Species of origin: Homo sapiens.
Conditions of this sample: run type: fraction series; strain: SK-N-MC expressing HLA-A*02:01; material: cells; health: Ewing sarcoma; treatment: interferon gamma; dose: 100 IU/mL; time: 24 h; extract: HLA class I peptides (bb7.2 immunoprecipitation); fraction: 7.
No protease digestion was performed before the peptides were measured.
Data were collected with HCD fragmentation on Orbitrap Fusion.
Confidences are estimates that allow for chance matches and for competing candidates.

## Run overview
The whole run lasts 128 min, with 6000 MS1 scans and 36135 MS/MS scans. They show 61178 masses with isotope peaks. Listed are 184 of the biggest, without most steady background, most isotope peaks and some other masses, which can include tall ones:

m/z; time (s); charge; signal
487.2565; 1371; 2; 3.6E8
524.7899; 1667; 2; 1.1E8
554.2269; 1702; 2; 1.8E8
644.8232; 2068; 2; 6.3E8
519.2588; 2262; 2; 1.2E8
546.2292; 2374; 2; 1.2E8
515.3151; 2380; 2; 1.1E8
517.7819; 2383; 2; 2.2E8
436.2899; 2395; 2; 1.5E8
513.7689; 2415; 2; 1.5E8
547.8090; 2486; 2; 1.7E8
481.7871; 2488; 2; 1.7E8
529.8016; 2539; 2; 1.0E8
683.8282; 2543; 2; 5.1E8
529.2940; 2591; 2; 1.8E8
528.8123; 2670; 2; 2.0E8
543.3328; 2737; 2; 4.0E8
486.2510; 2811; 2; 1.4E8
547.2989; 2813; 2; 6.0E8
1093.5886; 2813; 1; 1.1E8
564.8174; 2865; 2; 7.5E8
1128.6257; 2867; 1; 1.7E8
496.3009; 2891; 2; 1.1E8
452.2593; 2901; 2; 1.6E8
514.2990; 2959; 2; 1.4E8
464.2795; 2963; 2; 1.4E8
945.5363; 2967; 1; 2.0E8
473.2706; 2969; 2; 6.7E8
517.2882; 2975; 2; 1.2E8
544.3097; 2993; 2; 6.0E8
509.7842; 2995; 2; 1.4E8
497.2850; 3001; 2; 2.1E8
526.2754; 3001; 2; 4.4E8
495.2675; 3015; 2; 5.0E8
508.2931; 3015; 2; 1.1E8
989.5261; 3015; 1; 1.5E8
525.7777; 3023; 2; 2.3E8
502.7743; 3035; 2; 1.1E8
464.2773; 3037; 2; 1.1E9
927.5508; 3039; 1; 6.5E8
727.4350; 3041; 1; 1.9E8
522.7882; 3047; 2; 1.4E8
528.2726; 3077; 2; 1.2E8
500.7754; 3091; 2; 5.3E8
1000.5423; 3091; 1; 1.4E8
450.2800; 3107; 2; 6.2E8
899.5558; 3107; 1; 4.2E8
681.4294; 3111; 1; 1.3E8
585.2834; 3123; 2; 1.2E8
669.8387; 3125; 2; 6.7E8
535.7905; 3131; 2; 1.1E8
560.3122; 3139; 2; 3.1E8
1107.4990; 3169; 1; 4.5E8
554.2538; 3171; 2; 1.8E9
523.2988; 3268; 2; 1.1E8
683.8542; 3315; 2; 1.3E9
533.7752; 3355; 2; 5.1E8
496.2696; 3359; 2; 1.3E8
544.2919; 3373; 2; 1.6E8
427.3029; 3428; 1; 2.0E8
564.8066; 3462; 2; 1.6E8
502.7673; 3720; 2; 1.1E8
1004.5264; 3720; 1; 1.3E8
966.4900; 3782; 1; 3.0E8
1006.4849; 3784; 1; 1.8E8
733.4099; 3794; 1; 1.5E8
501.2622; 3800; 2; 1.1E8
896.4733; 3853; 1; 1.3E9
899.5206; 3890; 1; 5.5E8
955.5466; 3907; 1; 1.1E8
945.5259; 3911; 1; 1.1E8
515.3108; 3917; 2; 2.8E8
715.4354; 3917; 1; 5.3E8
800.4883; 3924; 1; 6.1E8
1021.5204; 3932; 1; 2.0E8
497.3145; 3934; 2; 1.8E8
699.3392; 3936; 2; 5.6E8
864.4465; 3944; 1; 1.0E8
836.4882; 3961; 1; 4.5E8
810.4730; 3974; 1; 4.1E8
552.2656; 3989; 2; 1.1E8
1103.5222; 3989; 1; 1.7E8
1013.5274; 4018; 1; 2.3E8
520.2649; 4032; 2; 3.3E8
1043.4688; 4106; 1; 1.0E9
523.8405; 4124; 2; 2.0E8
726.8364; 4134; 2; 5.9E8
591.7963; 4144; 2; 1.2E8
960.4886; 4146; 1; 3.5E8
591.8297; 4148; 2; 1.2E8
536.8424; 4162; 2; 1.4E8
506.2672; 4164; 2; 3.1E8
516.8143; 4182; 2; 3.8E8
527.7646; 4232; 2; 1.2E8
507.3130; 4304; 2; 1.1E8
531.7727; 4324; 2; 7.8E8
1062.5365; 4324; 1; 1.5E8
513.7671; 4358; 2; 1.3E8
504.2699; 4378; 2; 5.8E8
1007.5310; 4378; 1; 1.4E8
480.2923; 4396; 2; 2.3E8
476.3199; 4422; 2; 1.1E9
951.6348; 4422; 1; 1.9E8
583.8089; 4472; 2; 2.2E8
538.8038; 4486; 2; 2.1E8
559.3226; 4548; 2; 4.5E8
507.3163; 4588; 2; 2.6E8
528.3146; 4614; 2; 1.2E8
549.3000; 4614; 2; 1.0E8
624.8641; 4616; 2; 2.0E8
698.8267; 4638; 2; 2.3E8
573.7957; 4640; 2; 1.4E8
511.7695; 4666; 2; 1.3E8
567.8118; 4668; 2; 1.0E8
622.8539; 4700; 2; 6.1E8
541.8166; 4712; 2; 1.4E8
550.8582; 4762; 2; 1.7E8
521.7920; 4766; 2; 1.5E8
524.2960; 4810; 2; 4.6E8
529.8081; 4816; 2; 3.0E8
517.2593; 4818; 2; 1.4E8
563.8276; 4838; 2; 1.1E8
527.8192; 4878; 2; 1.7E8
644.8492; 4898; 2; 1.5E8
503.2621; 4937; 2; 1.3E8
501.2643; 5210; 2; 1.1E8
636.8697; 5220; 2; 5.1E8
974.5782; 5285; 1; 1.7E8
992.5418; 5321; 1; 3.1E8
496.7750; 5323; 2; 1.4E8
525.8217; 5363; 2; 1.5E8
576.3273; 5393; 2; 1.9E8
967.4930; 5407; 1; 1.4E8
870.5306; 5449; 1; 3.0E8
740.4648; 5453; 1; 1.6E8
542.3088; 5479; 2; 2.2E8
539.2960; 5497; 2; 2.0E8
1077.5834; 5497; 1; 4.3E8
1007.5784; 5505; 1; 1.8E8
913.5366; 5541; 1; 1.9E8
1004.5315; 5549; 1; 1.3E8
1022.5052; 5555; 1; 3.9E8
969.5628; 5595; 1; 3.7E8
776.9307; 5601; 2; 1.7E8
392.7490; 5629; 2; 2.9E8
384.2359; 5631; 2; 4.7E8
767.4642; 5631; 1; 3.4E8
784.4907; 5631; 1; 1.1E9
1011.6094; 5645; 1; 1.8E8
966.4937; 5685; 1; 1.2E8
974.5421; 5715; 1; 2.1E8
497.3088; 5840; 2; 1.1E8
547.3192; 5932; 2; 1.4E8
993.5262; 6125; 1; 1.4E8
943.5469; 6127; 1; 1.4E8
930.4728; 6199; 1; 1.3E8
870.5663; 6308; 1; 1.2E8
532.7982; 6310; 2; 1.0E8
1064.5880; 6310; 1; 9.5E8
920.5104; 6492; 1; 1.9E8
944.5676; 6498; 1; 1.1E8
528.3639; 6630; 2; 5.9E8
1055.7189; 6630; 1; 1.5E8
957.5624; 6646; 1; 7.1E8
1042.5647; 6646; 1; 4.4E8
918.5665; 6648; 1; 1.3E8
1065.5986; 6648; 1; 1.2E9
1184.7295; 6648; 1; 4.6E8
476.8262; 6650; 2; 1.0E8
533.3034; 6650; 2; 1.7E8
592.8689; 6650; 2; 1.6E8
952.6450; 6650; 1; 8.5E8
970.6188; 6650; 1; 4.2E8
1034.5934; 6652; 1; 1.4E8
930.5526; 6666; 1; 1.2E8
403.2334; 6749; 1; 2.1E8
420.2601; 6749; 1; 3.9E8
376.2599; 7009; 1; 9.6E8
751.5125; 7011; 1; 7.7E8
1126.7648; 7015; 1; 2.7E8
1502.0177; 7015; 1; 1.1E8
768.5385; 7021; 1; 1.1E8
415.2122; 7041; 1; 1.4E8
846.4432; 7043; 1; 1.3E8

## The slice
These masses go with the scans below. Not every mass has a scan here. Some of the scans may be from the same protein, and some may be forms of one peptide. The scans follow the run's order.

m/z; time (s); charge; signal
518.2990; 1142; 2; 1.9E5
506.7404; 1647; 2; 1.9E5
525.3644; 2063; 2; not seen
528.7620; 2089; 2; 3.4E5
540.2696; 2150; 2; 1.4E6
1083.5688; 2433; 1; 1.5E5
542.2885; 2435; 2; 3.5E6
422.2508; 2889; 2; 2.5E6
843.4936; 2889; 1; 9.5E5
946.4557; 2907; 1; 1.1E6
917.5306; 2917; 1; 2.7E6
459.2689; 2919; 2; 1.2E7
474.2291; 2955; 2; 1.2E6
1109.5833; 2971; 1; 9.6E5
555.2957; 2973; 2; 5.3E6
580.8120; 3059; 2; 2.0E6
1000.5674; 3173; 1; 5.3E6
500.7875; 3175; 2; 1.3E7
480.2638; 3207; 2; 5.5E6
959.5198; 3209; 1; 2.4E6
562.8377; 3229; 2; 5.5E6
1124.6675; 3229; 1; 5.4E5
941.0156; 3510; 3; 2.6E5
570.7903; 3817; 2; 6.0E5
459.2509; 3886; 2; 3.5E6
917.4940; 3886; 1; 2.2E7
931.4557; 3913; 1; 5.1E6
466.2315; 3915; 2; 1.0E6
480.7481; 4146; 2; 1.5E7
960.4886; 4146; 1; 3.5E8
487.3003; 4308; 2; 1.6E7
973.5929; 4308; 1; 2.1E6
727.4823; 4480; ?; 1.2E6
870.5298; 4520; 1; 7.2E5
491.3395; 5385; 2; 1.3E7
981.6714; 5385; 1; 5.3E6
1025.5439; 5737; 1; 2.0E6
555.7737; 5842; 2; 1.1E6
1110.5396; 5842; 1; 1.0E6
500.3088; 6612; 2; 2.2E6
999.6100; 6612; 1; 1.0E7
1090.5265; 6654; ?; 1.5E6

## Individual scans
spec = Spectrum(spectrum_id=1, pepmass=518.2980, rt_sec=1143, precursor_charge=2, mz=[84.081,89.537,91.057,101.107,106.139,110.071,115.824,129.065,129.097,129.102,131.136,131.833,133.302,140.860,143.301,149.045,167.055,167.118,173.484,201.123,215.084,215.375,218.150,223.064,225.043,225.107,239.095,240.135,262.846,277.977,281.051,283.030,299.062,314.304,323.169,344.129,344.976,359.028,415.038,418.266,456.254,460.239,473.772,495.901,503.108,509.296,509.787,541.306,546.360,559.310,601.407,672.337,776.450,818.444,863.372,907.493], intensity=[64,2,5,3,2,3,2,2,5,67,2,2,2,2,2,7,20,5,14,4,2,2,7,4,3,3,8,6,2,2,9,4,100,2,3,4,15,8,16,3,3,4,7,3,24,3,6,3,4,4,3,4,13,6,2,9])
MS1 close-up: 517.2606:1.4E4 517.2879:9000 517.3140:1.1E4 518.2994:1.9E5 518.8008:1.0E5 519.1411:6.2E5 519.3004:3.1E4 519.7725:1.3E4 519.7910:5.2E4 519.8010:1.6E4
Likeliest peptide: KMTEKTVKA [probable, 90%]
From: Securin (PTTG1, O95997) (or a close relative)
Explained peaks:
218.150	y2
418.266	y4
546.360	y5
776.450	y7
907.493	y8
818.444	b7
473.772	b8++
201.123	y2-NH3
101.107	a1
509.296	prec-H2O++
509.787	prec-NH3++
84.081	immonium K-NH3

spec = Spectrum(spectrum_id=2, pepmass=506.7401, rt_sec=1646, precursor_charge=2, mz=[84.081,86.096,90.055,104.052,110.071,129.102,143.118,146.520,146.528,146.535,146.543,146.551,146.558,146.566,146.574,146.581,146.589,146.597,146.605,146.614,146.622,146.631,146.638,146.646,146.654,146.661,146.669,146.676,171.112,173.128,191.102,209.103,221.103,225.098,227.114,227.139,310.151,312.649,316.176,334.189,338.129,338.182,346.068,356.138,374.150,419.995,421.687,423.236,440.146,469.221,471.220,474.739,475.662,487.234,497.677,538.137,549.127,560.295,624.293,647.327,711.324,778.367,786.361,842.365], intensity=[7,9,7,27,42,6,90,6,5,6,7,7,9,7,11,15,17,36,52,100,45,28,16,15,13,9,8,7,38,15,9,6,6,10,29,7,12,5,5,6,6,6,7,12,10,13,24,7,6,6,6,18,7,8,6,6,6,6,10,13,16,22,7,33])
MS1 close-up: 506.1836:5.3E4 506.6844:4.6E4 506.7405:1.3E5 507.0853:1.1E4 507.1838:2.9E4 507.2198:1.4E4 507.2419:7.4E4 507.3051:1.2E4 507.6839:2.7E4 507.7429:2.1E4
Likeliest peptide: AVMSHLM[Oxidation]HA [secure, 99%]
From: E3 ubiquitin-protein ligase SIAH2 (SIAH2, O43255)
Explained peaks:
90.055	y1
227.114	y2
374.150	y3
487.234	y4
624.293	y5
312.649	y5++
711.324	y6
842.365	y7
421.687	y7++
471.220	y8++
171.112	b2
786.361	b7
209.103	y2-H2O
310.151	y3-CH4SO
356.138	y3-H2O
423.236	y4-CH4SO
469.221	y4-H2O
560.295	y5-CH4SO
647.327	y6-CH4SO
778.367	y7-CH4SO
143.118	a2
474.739	prec-CH4SO++
338.182	int SHL
86.096	immonium L/I
104.052	immonium M
110.071	immonium H

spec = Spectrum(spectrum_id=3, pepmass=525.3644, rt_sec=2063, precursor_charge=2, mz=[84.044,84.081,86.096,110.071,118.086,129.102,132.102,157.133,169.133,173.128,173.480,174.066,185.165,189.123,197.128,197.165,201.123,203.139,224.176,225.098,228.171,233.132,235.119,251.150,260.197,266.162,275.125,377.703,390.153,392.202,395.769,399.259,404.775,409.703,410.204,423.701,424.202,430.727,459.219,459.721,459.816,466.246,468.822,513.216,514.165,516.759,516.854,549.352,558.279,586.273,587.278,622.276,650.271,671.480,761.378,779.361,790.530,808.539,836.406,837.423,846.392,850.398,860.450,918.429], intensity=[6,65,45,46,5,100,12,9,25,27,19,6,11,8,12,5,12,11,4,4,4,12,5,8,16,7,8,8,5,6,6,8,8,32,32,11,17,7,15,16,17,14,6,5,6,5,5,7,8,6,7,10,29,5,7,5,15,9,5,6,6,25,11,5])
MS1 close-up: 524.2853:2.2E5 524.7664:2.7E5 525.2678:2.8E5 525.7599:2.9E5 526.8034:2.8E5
Likeliest peptide: KLHKALVKL [probable, 95%]
From: Sister chromatid cohesion protein PDS5 homolog A (PDS5A, Q29RF7)
Explained peaks:
132.102	y1
260.197	y2
671.480	y6
808.539	y7
404.775	y7++
790.530	b7
395.769	b7++
459.816	b8++
224.176	b2-H2O
516.854	prec-NH3++
84.081	immonium K-NH3
86.096	immonium L/I
110.071	immonium H

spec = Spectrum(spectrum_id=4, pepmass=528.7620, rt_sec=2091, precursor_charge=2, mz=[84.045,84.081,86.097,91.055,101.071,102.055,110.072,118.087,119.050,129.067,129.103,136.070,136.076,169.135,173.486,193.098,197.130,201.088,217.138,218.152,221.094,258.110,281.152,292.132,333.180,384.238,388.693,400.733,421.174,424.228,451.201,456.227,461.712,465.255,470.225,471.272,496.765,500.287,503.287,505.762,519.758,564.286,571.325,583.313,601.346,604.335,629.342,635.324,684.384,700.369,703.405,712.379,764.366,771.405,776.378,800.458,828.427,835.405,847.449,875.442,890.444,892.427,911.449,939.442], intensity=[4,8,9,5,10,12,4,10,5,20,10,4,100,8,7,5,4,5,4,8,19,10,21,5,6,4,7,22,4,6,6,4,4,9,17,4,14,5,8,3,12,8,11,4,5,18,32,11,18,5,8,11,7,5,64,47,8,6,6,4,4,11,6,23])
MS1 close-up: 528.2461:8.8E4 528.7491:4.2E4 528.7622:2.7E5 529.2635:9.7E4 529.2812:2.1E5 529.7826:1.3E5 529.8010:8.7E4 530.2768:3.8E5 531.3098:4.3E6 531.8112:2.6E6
Likeliest peptide: RLNSTGM[Oxidation]YV [secure, 98%]
From: E3 ubiquitin-protein ligase UBR4 (UBR4, Q5T4S7)
Explained peaks:
118.087	y1
281.152	y2
384.238	b3
471.272	b4
629.342	b6
776.378	b7
388.693	b7++
939.442	b8
470.225	b8++
712.379	b7-CH4SO
875.442	b8-CH4SO
461.712	b8-NH3++
601.346	a6
911.449	a8
496.765	prec-CH4SO++
519.758	prec-H2O++
86.097	immonium L/I
136.076	immonium Y

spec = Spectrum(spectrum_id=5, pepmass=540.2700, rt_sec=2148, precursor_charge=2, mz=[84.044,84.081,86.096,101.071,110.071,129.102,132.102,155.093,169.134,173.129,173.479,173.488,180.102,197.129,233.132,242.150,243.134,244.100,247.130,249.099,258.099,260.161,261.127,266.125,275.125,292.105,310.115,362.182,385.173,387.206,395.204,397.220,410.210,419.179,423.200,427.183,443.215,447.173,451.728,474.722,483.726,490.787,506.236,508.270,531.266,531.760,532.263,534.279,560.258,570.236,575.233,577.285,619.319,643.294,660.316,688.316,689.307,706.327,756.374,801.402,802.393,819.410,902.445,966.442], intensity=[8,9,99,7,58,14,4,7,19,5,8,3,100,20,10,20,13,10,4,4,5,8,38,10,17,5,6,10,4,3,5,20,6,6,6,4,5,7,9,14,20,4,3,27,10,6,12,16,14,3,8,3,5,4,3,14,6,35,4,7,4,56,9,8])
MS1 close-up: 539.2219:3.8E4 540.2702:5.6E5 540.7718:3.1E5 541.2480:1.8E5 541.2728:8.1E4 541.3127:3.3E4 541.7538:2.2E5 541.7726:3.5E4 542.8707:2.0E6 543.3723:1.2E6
Likeliest peptide: IM[Oxidation]IGDHHQL [secure, 99%]
From: RNA helicase aquarius (AQR, O60306)
Explained peaks:
132.102	y1
260.161	y2
397.220	y3
534.279	y4
706.327	y6
819.410	y7
410.210	y7++
966.442	y8
483.726	y8++
261.127	b2
474.722	b8++
242.150	y2-H2O
243.134	y2-NH3
688.316	y6-H2O
689.307	y6-NH3
801.402	y7-H2O
902.445	y8-CH4SO
451.728	y8-CH4SO++
197.129	b2-CH4SO
619.319	b6-CH4SO
756.374	b7-CH4SO
233.132	a2
508.270	prec-CH4SO++
531.266	prec-H2O++
531.760	prec-NH3++
247.130	int HH-CO
266.125	int HQ
275.125	int HH
310.115	int GDH
423.200	int IGDH
447.173	int GDHH
84.044	immonium Q-NH3
86.096	immonium L/I
101.071	immonium Q
110.071	immonium H

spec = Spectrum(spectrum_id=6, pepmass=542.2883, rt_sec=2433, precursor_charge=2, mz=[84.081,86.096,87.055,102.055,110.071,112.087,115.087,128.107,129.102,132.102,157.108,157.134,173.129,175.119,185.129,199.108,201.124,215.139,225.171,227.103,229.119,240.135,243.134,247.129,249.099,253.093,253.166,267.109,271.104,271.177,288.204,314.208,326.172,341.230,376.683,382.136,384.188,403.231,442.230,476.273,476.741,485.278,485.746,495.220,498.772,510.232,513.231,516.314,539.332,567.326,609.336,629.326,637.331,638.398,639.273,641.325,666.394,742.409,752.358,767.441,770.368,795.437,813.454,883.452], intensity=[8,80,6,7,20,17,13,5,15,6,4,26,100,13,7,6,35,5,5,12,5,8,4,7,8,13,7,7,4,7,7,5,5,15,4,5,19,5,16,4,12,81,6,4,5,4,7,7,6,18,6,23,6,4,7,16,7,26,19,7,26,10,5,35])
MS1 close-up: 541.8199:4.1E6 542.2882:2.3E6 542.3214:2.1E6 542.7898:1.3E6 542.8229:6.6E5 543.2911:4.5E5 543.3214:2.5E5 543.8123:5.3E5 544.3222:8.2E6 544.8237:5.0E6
Likeliest peptide: SLLEKEHDL [secure, 99%]
From: EH domain-binding protein 1 (EHBP1, Q8NDI1)
Explained peaks:
132.102	y1
247.129	y2
384.188	y3
513.231	y4
641.325	y5
770.368	y6
883.452	y7
442.230	y7++
498.772	y8++
201.124	b2
314.208	b3
476.741	b8++
229.119	y2-H2O
495.220	y4-H2O
752.358	y6-H2O
376.683	y6-H2O++
173.129	a2
215.139	int LE-CO
243.134	int LE
249.099	int EH-H2O
253.093	int HD
267.109	int EH
382.136	int EHD
510.232	int KEHD
84.081	immonium K-NH3
86.096	immonium L/I
102.055	immonium E
110.071	immonium H

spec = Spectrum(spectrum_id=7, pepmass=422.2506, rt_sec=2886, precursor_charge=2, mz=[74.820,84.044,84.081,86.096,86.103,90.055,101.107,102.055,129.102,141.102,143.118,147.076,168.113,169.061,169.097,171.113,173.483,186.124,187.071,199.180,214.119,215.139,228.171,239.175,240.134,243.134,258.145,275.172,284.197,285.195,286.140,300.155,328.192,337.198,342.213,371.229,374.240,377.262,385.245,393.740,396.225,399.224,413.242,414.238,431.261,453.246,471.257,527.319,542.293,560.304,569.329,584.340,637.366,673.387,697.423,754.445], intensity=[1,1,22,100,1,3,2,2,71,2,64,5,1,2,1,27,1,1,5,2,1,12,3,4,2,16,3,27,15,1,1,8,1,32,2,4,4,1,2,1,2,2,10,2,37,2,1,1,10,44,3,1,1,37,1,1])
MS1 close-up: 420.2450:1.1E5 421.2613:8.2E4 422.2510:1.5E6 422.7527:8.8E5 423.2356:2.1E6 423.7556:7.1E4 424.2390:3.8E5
Likeliest peptide: VALEGVKGA [secure, 99%]
From: EF-hand domain-containing protein D1 (EFHD1, Q9BUP0)
Explained peaks:
90.055	y1
147.076	y2
275.172	y3
374.240	y4
431.261	y5
560.304	y6
673.387	y7
337.198	y7++
171.113	b2
284.197	b3
413.242	b4
569.329	b6
697.423	b7
754.445	b8
258.145	y3-NH3
414.238	y5-NH3
542.293	y6-H2O
328.192	y7-H2O++
143.118	a2
385.245	a4
169.061	int EG-H2O
186.124	int KG
187.071	int EG
215.139	int LE-CO
228.171	int VK
243.134	int LE
285.195	int GVK
286.140	int EGV
300.155	int LEG
342.213	int GVKG
399.224	int LEGV
84.044	immonium E-H2O
84.081	immonium K-NH3
86.096	immonium L/I
101.107	immonium K
102.055	immonium E

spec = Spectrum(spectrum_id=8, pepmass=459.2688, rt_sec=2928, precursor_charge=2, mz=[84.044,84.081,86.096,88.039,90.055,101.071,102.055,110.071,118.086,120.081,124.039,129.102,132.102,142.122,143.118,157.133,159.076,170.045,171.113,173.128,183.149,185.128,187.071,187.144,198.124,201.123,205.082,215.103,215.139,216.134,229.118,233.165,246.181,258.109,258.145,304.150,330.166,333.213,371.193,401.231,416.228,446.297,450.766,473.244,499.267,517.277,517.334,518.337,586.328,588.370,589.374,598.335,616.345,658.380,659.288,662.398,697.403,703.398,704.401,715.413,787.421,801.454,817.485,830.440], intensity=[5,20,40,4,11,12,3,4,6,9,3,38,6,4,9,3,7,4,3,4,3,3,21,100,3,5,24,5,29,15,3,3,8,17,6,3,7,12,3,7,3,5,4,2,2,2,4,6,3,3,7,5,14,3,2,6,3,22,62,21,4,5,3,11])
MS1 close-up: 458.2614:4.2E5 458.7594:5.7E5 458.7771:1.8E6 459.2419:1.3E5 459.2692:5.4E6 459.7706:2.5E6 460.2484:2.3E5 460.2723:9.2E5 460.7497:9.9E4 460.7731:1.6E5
Likeliest peptide: TLDAAISKV [secure, 99%]
From: E3 ubiquitin-protein ligase UBR4 (UBR4, Q5T4S7)
Explained peaks:
118.086	y1
246.181	y2
333.213	y3
446.297	y4
517.334	y5
588.370	y6
703.398	y7
215.139	b2
330.166	b3
187.144	a2
258.109	int DAA
371.193	int LDAA
84.081	immonium K-NH3
86.096	immonium L/I
88.039	immonium D

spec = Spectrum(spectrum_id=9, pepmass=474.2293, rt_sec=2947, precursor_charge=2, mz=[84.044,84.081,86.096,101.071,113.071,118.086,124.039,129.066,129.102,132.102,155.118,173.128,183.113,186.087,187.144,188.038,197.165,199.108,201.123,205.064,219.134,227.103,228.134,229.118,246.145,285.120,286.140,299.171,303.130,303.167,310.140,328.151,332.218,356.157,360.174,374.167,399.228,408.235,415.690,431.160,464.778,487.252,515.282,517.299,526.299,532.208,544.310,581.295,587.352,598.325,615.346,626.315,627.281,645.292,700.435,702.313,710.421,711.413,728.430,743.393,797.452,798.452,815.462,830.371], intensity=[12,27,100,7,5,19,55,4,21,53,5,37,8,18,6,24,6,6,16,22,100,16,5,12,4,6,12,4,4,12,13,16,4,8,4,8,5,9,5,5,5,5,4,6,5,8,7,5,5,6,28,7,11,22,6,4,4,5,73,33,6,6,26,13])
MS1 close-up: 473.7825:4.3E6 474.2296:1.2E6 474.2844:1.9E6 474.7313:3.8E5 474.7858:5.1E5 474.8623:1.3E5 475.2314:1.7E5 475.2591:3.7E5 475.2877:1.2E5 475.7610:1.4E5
Likeliest peptide: GM[Oxidation]PETLGQV [secure, 99%]
From: TELO2-interacting protein 2 (TTI2, Q6NXR4)
Explained peaks:
118.086	y1
246.145	y2
303.167	y3
517.299	y5
743.393	y7
205.064	b2
431.160	b4
532.208	b5
645.292	b6
702.313	b7
830.371	b8
228.134	y2-H2O
229.118	y2-NH3
286.140	y3-NH3
399.228	y4-NH3
581.295	b6-CH4SO
627.281	b6-H2O
299.171	int LGQ
310.140	int PET-H2O
328.151	int PET
626.315	int PETLGQ
84.044	immonium E-H2O
86.096	immonium L/I
101.071	immonium Q
Further peaks fit a co-eluting peptide: KISNTAISI (2+), giving y1 132.102, y2 219.134, y3 332.218, b5 544.310, b6 615.346, b7 728.430, b8 815.462

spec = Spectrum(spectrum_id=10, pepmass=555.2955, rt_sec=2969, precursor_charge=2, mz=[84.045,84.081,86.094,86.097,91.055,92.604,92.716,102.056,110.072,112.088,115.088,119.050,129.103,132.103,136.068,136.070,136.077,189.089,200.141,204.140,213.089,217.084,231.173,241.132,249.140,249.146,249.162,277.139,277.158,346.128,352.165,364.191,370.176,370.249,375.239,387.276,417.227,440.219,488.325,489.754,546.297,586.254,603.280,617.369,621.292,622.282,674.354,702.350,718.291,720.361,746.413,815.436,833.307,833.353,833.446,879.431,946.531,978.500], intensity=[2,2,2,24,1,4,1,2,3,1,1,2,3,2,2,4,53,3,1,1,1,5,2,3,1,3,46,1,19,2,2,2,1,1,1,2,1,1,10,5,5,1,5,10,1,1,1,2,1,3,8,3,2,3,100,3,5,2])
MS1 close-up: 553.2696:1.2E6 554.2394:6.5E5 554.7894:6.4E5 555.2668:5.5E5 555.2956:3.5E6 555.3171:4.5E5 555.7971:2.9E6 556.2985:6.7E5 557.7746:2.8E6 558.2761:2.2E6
Likeliest peptide: YISEETRVL [secure, 99%]
From: Sister chromatid cohesion protein PDS5 homolog A (PDS5A, Q29RF7)
Explained peaks:
132.103	y1
231.173	y2
387.276	y3
488.325	y4
617.369	y5
746.413	y6
833.446	y7
417.227	y7++
946.531	y8
277.158	b2
364.191	b3
622.282	b5
879.431	b7
440.219	b7++
978.500	b8
489.754	b8++
370.249	y3-NH3
815.436	y7-H2O
249.162	a2
546.297	prec-H2O++
189.089	int SE-CO
217.084	int SE
346.128	int SEE
84.045	immonium E-H2O
86.097	immonium L/I
102.056	immonium E
112.088	immonium R-NH3
136.077	immonium Y

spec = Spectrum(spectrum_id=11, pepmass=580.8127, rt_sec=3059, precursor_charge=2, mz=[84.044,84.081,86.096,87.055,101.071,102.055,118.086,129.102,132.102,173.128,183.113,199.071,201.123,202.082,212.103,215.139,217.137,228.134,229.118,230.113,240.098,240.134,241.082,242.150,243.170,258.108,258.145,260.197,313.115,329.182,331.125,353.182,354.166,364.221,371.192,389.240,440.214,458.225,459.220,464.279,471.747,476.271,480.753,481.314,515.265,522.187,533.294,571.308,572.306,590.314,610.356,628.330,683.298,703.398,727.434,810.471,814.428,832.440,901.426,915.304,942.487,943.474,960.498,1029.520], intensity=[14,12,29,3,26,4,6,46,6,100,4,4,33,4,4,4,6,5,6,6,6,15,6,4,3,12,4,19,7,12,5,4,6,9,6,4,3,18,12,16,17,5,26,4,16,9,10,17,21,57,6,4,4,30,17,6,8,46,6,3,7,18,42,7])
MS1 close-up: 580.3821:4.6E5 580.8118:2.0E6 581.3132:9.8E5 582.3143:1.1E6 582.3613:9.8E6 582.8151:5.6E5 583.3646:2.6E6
Likeliest peptide: SLQELGGSEKL [secure, 99%]
From: E3 ubiquitin-protein ligase UBR4 (UBR4, Q5T4S7)
Explained peaks:
132.102	y1
260.197	y2
389.240	y3
476.271	y4
533.294	y5
590.314	y6
703.398	y7
832.440	y8
960.498	y9
480.753	y9++
201.123	b2
329.182	b3
458.225	b4
571.308	b5
628.330	b6
901.426	b9
1029.520	b10
515.265	b10++
243.170	y2-NH3
258.145	y5-H2O++
814.428	y8-H2O
942.487	y9-H2O
943.474	y9-NH3
471.747	y9-H2O++
183.113	b2-H2O
440.214	b4-H2O
173.128	a2
202.082	int GGS
228.134	int LGG
230.113	int QE-CO
240.098	int QE-H2O
242.150	int LQ
258.108	int QE
331.125	int GGSE
353.182	int LQE-H2O
371.192	int LQE
84.044	immonium E-H2O
84.081	immonium K-NH3
86.096	immonium L/I
101.071	immonium Q
102.055	immonium E

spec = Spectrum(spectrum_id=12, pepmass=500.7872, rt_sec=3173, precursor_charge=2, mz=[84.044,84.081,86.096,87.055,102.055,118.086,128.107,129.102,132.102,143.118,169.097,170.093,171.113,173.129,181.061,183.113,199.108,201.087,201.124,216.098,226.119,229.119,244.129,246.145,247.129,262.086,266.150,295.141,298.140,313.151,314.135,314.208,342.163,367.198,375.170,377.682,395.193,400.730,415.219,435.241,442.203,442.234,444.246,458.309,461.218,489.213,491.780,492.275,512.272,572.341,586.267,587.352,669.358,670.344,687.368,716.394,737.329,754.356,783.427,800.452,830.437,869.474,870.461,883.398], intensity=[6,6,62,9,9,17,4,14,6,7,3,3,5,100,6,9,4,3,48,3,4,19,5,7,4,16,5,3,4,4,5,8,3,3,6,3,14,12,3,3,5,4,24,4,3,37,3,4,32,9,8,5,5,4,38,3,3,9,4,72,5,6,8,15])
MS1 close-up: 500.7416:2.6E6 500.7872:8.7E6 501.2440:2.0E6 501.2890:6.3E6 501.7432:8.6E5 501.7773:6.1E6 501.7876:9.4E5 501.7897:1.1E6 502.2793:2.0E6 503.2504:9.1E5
Likeliest peptide: SLIDKPTNL [secure, 99%]
From: tRNA (guanosine(18)-2'-O)-methyltransferase TARBP1 (TARBP1, Q13395)
Explained peaks:
132.102	y1
246.145	y2
444.246	y4
572.341	y5
687.368	y6
800.452	y7
400.730	y7++
201.124	b2
314.208	b3
869.474	b8
435.241	b8++
229.119	y2-NH3
669.358	y6-H2O
670.344	y6-NH3
783.427	y7-NH3
183.113	b2-H2O
173.129	a2
491.780	prec-H2O++
492.275	prec-NH3++
171.113	int PT-CO
199.108	int PT
216.098	int TN
244.129	int DK
295.141	int PTN-H2O
313.151	int PTN
84.081	immonium K-NH3
86.096	immonium L/I
87.055	immonium N
Further peaks fit a co-eluting peptide: NM[Oxidation]LNPPAEV (2+), giving y1 118.086, y2 247.129, b2 262.086, b3 375.170, y4 415.219, b4 489.213, y5 512.272, b5 586.267, b7 754.356, b8 883.398

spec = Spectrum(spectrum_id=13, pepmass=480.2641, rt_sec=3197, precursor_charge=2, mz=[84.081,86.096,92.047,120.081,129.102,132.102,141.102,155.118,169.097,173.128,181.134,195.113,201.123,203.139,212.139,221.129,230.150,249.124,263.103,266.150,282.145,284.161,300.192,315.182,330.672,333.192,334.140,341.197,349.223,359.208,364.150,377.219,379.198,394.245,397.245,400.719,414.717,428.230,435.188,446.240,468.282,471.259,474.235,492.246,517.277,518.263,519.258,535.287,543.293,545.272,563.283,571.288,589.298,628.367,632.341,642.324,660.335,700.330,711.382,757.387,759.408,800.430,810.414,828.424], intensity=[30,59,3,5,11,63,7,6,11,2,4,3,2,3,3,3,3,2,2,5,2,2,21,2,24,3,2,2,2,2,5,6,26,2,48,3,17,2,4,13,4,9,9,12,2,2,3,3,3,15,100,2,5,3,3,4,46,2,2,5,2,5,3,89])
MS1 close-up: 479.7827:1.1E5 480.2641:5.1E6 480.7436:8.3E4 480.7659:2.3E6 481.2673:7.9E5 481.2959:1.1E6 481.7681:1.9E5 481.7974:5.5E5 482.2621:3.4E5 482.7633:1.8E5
Likeliest peptide: KTFDAPPAL [secure, 99%]
From: Securin (PTTG1, O95997)
Explained peaks:
132.102	y1
203.139	y2
300.192	y3
397.245	y4
468.282	y5
230.150	b2
377.219	b3
492.246	b4
563.283	b5
282.145	b5++
660.335	b6
330.672	b6++
757.387	b7
379.198	b7++
828.424	b8
414.717	b8++
212.139	b2-H2O
359.208	b3-H2O
474.235	b4-H2O
545.272	b5-H2O
642.324	b6-H2O
810.414	b8-H2O
349.223	a3
535.287	a5
632.341	a6
800.430	a8
471.259	prec-H2O++
141.102	int AP-CO
169.097	int AP
195.113	int PP
221.129	int TF-CO
249.124	int TF
263.103	int FD
266.150	int APP
334.140	int FDA
364.150	int TFD
435.188	int TFDA
84.081	immonium K-NH3
86.096	immonium L/I
120.081	immonium F

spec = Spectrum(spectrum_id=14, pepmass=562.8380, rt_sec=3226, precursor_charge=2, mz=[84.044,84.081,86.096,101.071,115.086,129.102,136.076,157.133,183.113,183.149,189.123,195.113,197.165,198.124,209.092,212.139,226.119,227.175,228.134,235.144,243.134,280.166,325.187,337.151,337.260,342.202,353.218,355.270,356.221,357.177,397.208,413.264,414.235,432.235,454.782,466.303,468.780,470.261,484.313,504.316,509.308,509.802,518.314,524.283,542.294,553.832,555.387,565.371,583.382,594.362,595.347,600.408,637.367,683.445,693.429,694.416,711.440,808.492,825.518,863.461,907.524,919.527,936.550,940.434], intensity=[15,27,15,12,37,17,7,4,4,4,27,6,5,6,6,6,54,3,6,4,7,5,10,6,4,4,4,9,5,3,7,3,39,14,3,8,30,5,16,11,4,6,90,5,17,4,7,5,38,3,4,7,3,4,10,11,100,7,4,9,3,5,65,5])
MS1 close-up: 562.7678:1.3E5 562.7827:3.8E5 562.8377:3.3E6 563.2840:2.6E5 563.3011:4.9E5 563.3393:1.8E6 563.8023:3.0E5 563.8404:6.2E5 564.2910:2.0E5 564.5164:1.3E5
Likeliest peptide: KLLEVQPQVA [secure, 99%]
From: EH domain-binding protein 1 (EHBP1, Q8NDI1)
Explained peaks:
189.123	y2
414.235	y4
542.294	y5
355.270	b3
484.313	b4
583.382	b5
711.440	b6
356.221	b6++
808.492	b7
936.550	b8
468.780	b8++
518.314	b9++
397.208	y4-NH3
337.260	b3-H2O
466.303	b4-H2O
565.371	b5-H2O
693.429	b6-H2O
694.416	b6-NH3
919.527	b8-NH3
509.308	b9-H2O++
509.802	b9-NH3++
555.387	a5
683.445	a6
553.832	prec-H2O++
198.124	int QP-CO
226.119	int QP
227.175	int LL
228.134	int VQ
243.134	int LE
325.187	int VQP
342.202	int LEV
357.177	int EVQ
470.261	int LEVQ
84.044	immonium E-H2O
84.081	immonium K-NH3
86.096	immonium L/I
101.071	immonium Q

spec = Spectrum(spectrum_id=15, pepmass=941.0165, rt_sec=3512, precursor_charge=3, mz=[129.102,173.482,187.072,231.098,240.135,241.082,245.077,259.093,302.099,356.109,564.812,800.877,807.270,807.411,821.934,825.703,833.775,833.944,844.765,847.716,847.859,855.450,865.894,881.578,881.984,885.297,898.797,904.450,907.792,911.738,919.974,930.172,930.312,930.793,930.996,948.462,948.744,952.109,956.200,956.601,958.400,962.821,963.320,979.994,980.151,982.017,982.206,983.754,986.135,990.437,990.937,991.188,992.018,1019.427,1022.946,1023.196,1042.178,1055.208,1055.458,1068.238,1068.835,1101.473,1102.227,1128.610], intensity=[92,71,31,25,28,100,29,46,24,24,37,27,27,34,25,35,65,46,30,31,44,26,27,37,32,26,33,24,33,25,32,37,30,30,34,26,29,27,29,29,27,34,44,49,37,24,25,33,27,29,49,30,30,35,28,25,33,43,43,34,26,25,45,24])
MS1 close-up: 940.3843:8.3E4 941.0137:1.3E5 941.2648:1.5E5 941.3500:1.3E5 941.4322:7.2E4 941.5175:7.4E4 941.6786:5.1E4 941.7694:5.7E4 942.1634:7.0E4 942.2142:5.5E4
Likeliest peptide: none found

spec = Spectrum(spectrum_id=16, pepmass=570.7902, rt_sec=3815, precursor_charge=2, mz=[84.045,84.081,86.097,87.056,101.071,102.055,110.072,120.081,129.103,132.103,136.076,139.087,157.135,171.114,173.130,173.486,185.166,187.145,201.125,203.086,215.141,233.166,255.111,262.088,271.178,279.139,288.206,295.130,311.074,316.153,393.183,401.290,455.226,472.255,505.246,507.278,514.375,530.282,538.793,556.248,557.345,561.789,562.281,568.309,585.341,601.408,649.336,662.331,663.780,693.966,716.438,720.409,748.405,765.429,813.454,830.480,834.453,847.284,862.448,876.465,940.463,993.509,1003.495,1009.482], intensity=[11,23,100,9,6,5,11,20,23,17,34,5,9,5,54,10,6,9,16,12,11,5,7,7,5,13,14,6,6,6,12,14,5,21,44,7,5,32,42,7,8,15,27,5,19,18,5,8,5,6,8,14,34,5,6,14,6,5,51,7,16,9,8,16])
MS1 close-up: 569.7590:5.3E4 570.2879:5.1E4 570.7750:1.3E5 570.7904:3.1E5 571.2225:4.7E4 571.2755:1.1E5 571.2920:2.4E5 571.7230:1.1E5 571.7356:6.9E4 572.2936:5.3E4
Likeliest peptide: SLDRIYNM[Oxidation]L [secure, 99%]
From: Anaphase-promoting complex subunit 2 (ANAPC2, Q9UJX6)
Explained peaks:
132.103	y1
279.139	y2
393.183	y3
556.248	y4
940.463	y7
201.125	b2
316.153	b3
472.255	b4
585.341	b5
748.405	b6
862.448	b7
1009.482	b8
505.246	b8++
215.141	y2-CH4SO
876.465	y7-CH4SO
455.226	b4-NH3
568.309	b5-NH3
173.130	a2
557.345	a5
720.409	a6
834.453	a7
538.793	prec-CH4SO++
561.789	prec-H2O++
562.281	prec-NH3++
262.088	int NM[Oxidation]
86.097	immonium L/I
87.056	immonium N
136.076	immonium Y

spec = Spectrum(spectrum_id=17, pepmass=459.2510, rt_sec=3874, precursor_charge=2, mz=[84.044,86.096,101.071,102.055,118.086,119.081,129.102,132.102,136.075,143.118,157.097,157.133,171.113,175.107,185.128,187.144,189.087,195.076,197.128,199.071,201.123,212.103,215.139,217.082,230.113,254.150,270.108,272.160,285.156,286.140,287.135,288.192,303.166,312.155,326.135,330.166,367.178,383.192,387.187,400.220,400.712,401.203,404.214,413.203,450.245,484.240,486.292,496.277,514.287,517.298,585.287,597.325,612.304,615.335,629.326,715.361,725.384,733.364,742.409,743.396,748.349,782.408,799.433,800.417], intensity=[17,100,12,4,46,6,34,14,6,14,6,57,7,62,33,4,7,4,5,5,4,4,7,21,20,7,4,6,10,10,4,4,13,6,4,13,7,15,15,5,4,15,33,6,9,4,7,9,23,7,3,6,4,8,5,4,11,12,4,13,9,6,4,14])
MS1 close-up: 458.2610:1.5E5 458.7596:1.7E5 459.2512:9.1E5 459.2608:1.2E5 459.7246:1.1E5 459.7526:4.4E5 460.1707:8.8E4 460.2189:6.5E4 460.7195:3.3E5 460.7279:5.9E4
Likeliest peptide: ALSELTQGV [secure, 99%]
From: Kinesin-like protein KIF20B (KIF20B, Q96Q89)
Explained peaks:
118.086	y1
175.107	y2
303.166	y3
404.214	y4
517.298	y5
185.128	b2
272.160	b3
401.203	b4
514.287	b5
615.335	b6
743.396	b7
800.417	b8
157.097	y2-H2O
285.156	y3-H2O
286.140	y3-NH3
387.187	y4-NH3
715.361	y7-H2O
254.150	b3-H2O
383.192	b4-H2O
496.277	b5-H2O
597.325	b6-H2O
725.384	b7-H2O
782.408	b8-H2O
157.133	a2
486.292	a5
450.245	prec-H2O++
187.144	int LT-CO
189.087	int SE-CO
197.128	int LT-H2O
199.071	int SE-H2O
201.123	int LS
212.103	int TQ-H2O
215.139	int LT
217.082	int SE
230.113	int TQ
287.135	int TQG
312.155	int LSE-H2O
330.166	int LSE
400.220	int LTQG
84.044	immonium E-H2O
86.096	immonium L/I
101.071	immonium Q
102.055	immonium E

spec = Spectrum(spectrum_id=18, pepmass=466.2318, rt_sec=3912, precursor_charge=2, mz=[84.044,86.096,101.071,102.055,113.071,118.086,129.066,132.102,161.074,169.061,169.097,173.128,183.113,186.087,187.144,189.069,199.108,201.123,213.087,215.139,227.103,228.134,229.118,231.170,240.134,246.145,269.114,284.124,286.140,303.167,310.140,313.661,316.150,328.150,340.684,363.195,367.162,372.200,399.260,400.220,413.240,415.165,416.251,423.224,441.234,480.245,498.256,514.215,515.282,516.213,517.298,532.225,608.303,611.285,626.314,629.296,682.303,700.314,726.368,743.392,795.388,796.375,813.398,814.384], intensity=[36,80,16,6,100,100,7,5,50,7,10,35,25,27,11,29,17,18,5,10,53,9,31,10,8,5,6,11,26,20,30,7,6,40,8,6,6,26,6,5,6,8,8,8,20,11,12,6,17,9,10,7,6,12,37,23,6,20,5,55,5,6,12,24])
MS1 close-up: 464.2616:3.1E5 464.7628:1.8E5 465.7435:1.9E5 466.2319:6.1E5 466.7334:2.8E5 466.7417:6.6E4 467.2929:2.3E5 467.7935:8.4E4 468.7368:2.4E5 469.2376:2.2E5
Relative to scan 9, the neutral mass is about 16.00 Da lighter. The peaks in common include scan 9's y1, y2, y3, y5 and y7. Shifted by that mass: scan 9's b2 to 189.069, b4 to 415.165, b5 to 516.213, b6 to 629.296, b8 to 814.384.
Likeliest peptide: GMPETLGQV [secure, 99%]
From: TELO2-interacting protein 2 (TTI2, Q6NXR4)
Explained peaks:
118.086	y1
246.145	y2
303.167	y3
416.251	y4
517.298	y5
743.392	y7
189.069	b2
415.165	b4
516.213	b5
629.296	b6
814.384	b8
228.134	y2-H2O
229.118	y2-NH3
286.140	y3-NH3
726.368	y7-NH3
611.285	b6-H2O
161.074	a2
186.087	int GQ
187.144	int TL-CO
199.108	int PE-CO
215.139	int TL
227.103	int PE
310.140	int PET-H2O
328.150	int PET
400.220	int TLGQ
441.234	int PETL
498.256	int PETLG
626.314	int PETLGQ
84.044	immonium E-H2O
86.096	immonium L/I
101.071	immonium Q
102.055	immonium E

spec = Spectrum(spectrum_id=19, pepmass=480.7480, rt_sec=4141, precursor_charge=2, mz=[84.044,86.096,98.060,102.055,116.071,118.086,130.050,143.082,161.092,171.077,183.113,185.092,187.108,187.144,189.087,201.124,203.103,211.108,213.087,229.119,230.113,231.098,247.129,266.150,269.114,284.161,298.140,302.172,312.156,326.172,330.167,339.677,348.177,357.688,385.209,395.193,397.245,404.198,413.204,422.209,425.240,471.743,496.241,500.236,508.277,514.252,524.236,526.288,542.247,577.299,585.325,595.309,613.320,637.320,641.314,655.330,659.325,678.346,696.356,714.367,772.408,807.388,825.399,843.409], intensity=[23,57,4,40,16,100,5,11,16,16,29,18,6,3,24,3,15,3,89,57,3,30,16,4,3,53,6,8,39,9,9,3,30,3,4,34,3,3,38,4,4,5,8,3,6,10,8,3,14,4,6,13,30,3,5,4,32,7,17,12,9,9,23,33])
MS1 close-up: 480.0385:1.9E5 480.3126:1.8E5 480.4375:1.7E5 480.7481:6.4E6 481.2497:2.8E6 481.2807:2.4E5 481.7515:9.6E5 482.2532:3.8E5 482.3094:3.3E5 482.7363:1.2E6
Likeliest peptide: STLPDVTEV [secure, 99%]
From: RNA helicase aquarius (AQR, O60306)
Explained peaks:
118.086	y1
247.129	y2
348.177	y3
659.325	y6
772.408	y7
189.087	b2
302.172	b3
514.252	b5
613.320	b6
714.367	b7
843.409	b8
229.119	y2-H2O
330.167	y3-H2O
641.314	y6-H2O
171.077	b2-H2O
284.161	b3-H2O
496.241	b5-H2O
595.309	b6-H2O
696.356	b7-H2O
825.399	b8-H2O
161.092	a2
585.325	a6
471.743	prec-H2O++
183.113	int VT-H2O
185.092	int PD-CO
201.124	int VT
203.103	int TE-CO
213.087	int PD
231.098	int TE
312.156	int PDV
326.172	int LPD
413.204	int PDVT
425.240	int LPDV
542.247	int PDVTE
84.044	immonium E-H2O
86.096	immonium L/I
102.055	immonium E

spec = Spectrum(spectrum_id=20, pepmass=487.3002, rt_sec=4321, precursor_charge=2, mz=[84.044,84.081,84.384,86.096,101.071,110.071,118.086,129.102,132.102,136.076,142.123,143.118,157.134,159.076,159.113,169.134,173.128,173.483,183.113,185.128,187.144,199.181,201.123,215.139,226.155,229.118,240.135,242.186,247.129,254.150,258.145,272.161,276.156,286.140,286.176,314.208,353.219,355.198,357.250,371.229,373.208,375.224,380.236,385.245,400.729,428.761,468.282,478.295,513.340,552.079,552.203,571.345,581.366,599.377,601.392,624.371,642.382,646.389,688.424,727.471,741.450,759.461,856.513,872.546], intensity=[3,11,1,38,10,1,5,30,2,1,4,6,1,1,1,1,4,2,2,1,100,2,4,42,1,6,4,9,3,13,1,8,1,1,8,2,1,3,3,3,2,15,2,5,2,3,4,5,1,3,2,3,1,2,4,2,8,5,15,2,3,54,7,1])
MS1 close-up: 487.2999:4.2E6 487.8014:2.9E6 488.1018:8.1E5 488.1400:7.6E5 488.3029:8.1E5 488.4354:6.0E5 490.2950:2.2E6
Likeliest peptide: TLASIIKEV [secure, 99%]
From: E3 ubiquitin-protein ligase UBR4 (UBR4, Q5T4S7)
Explained peaks:
118.086	y1
247.129	y2
375.224	y3
601.392	y5
688.424	y6
759.461	y7
380.236	y7++
872.546	y8
215.139	b2
286.176	b3
373.208	b4
599.377	b6
727.471	b7
856.513	b8
428.761	b8++
229.118	y2-H2O
741.450	y7-H2O
371.229	y7-H2O++
355.198	b4-H2O
468.282	b5-H2O
581.366	b6-H2O
187.144	a2
478.295	prec-H2O++
157.134	int LA-CO
159.076	int AS
173.128	int SI-CO
183.113	int SI-H2O
185.128	int LA
201.123	int SI
240.135	int KE-H2O
242.186	int IK
254.150	int LAS-H2O
258.145	int KE
272.161	int LAS
314.208	int SII
385.245	int LASI
84.044	immonium E-H2O
84.081	immonium K-NH3
86.096	immonium L/I

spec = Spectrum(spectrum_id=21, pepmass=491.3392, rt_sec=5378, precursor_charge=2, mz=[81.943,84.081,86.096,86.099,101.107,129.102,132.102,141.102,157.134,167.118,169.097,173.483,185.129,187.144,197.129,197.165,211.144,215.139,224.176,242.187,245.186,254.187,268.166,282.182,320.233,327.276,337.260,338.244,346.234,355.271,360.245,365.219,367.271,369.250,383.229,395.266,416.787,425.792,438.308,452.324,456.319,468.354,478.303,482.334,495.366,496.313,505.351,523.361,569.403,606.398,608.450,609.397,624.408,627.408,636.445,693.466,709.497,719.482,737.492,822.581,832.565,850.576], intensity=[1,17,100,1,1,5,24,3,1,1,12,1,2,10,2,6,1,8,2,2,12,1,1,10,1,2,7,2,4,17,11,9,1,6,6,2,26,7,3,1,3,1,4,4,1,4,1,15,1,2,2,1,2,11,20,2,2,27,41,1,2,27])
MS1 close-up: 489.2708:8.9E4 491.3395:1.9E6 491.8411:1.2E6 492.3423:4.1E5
Likeliest peptide: KLLPAITIL [secure, 99%]
From: Mannose-1-phosphate guanylyltransferase regulatory subunit alpha (GMPPA, Q96IJ6)
Explained peaks:
132.102	y1
245.186	y2
346.234	y3
627.408	y6
242.187	b2
355.271	b3
452.324	b4
523.361	b5
636.445	b6
737.492	b7
369.250	b7++
850.576	b8
425.792	b8++
609.397	y6-H2O
224.176	b2-H2O
337.260	b3-H2O
338.244	b3-NH3
505.351	b5-H2O
719.482	b7-H2O
360.245	b7-H2O++
832.565	b8-H2O
416.787	b8-H2O++
101.107	a1
327.276	a3
495.366	a5
608.450	a6
709.497	a7
822.581	a8
482.334	prec-H2O++
141.102	int PA-CO
157.134	int AI-CO
169.097	int PA
185.129	int AI
187.144	int IT-CO
197.129	int IT-H2O
211.144	int LP
215.139	int IT
282.182	int LPA
383.229	int PAIT
395.266	int LLPA
496.313	int PAITI
84.081	immonium K-NH3
86.096	immonium L/I

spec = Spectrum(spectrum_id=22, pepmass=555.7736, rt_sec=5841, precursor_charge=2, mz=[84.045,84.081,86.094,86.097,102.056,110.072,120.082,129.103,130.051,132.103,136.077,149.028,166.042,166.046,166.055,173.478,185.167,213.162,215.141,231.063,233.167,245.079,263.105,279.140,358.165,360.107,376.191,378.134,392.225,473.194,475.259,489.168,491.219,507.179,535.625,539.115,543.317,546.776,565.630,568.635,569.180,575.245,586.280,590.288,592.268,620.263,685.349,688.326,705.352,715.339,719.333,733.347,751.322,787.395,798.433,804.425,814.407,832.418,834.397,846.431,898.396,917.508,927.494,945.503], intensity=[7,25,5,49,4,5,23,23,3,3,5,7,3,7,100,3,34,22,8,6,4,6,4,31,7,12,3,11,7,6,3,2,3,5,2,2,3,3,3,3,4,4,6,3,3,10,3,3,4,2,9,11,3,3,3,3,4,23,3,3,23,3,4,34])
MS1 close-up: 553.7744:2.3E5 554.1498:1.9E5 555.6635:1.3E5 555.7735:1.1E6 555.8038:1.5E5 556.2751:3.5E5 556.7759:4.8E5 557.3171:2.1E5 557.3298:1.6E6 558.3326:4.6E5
Likeliest peptide: VLFDDELLM[Oxidation] [secure, 99%]
From: Gasdermin-E (GSDME, O60443)
Explained peaks:
166.055	y1
279.140	y2
392.225	y3
751.322	y6
898.396	y7
213.162	b2
475.259	b4
590.288	b5
719.333	b6
832.418	b7
945.503	b8
215.141	y2-CH4SO
834.397	y7-CH4SO
814.407	b7-H2O
927.494	b8-H2O
185.167	a2
804.425	a7
917.508	a8
546.776	prec-H2O++
231.063	int DD
245.079	int DE
263.105	int FD
358.165	int DEL
360.107	int DDE
376.191	int LFD
378.134	int FDD
473.194	int DDEL
491.219	int LFDD
507.179	int FDDE
84.045	immonium E-H2O
86.097	immonium L/I
102.056	immonium E
120.082	immonium F

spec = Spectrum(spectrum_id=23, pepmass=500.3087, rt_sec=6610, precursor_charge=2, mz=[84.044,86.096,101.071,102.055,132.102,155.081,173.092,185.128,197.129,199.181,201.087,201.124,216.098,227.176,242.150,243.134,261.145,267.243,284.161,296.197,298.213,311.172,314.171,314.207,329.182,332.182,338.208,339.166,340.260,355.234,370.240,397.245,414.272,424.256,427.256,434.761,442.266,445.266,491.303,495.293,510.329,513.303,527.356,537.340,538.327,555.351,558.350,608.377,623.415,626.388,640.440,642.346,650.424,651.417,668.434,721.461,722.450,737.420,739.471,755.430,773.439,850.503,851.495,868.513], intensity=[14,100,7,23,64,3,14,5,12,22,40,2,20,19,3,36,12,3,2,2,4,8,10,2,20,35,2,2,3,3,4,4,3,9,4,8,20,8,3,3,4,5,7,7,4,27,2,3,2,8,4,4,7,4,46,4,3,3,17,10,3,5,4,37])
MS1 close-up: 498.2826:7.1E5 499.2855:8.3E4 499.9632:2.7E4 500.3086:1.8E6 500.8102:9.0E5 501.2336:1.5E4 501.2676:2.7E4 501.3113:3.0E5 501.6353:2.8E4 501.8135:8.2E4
Likeliest peptide: LLSQLIAEL [secure, 99%]
From: E3 ubiquitin-protein ligase UBR4 (UBR4, Q5T4S7)
Explained peaks:
132.102	y1
261.145	y2
332.182	y3
445.266	y4
558.350	y5
773.439	y7
227.176	b2
314.207	b3
442.266	b4
555.351	b5
668.434	b6
739.471	b7
868.513	b8
243.134	y2-H2O
314.171	y3-H2O
427.256	y4-H2O
755.430	y7-H2O
296.197	b3-H2O
424.256	b4-H2O
537.340	b5-H2O
538.327	b5-NH3
650.424	b6-H2O
721.461	b7-H2O
722.450	b7-NH3
850.503	b8-H2O
851.495	b8-NH3
199.181	a2
414.272	a4
527.356	a5
640.440	a6
491.303	prec-H2O++
173.092	int AE-CO
185.128	int IA
201.087	int AE
201.124	int LS
216.098	int SQ
242.150	int QL
298.213	int LIA
311.172	int LSQ-H2O
329.182	int LSQ
355.234	int QLI
84.044	immonium E-H2O
86.096	immonium L/I
101.071	immonium Q
102.055	immonium E

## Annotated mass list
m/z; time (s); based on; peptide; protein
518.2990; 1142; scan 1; KMTEKTVKA; PTTG1 (or a close relative)
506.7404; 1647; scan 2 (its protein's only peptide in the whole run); AVMSHLM[Oxidation]HA; SIAH2 (rests on one peptide)
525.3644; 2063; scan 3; KLHKALVKL; PDS5A
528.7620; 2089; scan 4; RLNSTGM[Oxidation]YV; UBR4
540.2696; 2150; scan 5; IM[Oxidation]IGDHHQL; AQR
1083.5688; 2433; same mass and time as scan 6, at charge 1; SLLEKEHDL; EHBP1
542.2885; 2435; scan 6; SLLEKEHDL; EHBP1
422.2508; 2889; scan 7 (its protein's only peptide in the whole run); VALEGVKGA; EFHD1 (rests on one peptide)
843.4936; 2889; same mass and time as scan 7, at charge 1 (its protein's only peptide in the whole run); VALEGVKGA; EFHD1 (rests on one peptide)
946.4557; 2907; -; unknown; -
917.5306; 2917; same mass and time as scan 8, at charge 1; TLDAAISKV; UBR4
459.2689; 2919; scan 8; TLDAAISKV; UBR4
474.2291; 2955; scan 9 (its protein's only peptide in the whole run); GM[Oxidation]PETLGQV; TTI2 (rests on one peptide)
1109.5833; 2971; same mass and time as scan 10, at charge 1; YISEETRVL; PDS5A
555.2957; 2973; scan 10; YISEETRVL; PDS5A
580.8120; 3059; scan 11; SLQELGGSEKL; UBR4
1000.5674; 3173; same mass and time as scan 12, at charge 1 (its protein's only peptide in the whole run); SLIDKPTNL; TARBP1 (rests on one peptide)
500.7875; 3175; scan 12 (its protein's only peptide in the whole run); SLIDKPTNL; TARBP1 (rests on one peptide)
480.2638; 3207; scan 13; KTFDAPPAL; PTTG1
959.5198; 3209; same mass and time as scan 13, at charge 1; KTFDAPPAL; PTTG1
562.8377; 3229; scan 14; KLLEVQPQVA; EHBP1
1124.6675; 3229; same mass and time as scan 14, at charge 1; KLLEVQPQVA; EHBP1
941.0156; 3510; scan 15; unknown; -
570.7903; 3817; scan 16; SLDRIYNM[Oxidation]L; ANAPC2
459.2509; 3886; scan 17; ALSELTQGV; KIF20B
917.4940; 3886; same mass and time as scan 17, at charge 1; ALSELTQGV; KIF20B
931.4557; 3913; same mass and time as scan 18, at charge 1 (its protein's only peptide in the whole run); GMPETLGQV; TTI2 (rests on one peptide)
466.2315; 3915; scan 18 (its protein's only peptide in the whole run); GMPETLGQV; TTI2 (rests on one peptide)
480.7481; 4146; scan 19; STLPDVTEV; AQR
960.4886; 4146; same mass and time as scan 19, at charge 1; STLPDVTEV; AQR
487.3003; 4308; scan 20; TLASIIKEV; UBR4
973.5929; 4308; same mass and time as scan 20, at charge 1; TLASIIKEV; UBR4
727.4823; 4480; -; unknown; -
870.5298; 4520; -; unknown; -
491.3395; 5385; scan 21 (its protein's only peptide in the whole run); KLLPAITIL; GMPPA (rests on one peptide)
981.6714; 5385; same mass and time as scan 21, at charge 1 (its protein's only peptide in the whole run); KLLPAITIL; GMPPA (rests on one peptide)
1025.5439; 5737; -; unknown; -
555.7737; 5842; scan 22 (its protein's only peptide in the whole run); VLFDDELLM[Oxidation]; GSDME (rests on one peptide)
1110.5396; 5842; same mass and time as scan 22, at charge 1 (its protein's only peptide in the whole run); VLFDDELLM[Oxidation]; GSDME (rests on one peptide)
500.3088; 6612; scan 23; LLSQLIAEL; UBR4
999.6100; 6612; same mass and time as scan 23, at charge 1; LLSQLIAEL; UBR4
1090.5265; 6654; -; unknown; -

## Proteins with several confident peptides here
- Scans 1 and 13: 2 peptides of Securin (PTTG1, O95997). These scans cover residues 48-56 and 92-100 of its 202 residues. 1 of the peptides could also come from a close relative.
- Scans 3 and 10: 2 peptides of Sister chromatid cohesion protein PDS5 homolog A (PDS5A, Q29RF7). These scans cover residues 935-943 and 1121-1129 of its 1337 residues.
- Scans 4, 8, 11, 20 and 23: 5 peptides of E3 ubiquitin-protein ligase UBR4 (UBR4, Q5T4S7). These scans cover residues 246-256, 685-693, 1123-1131, 2320-2328 and 3024-3032 of its 5183 residues.
- Scans 5 and 19: 2 peptides of RNA helicase aquarius (AQR, O60306). These scans cover residues 956-964 and 1092-1100 of its 1485 residues.
- Scans 6 and 14: 2 peptides of EH domain-binding protein 1 (EHBP1, Q8NDI1). These scans cover residues 953-962 and 1137-1145 of its 1231 residues.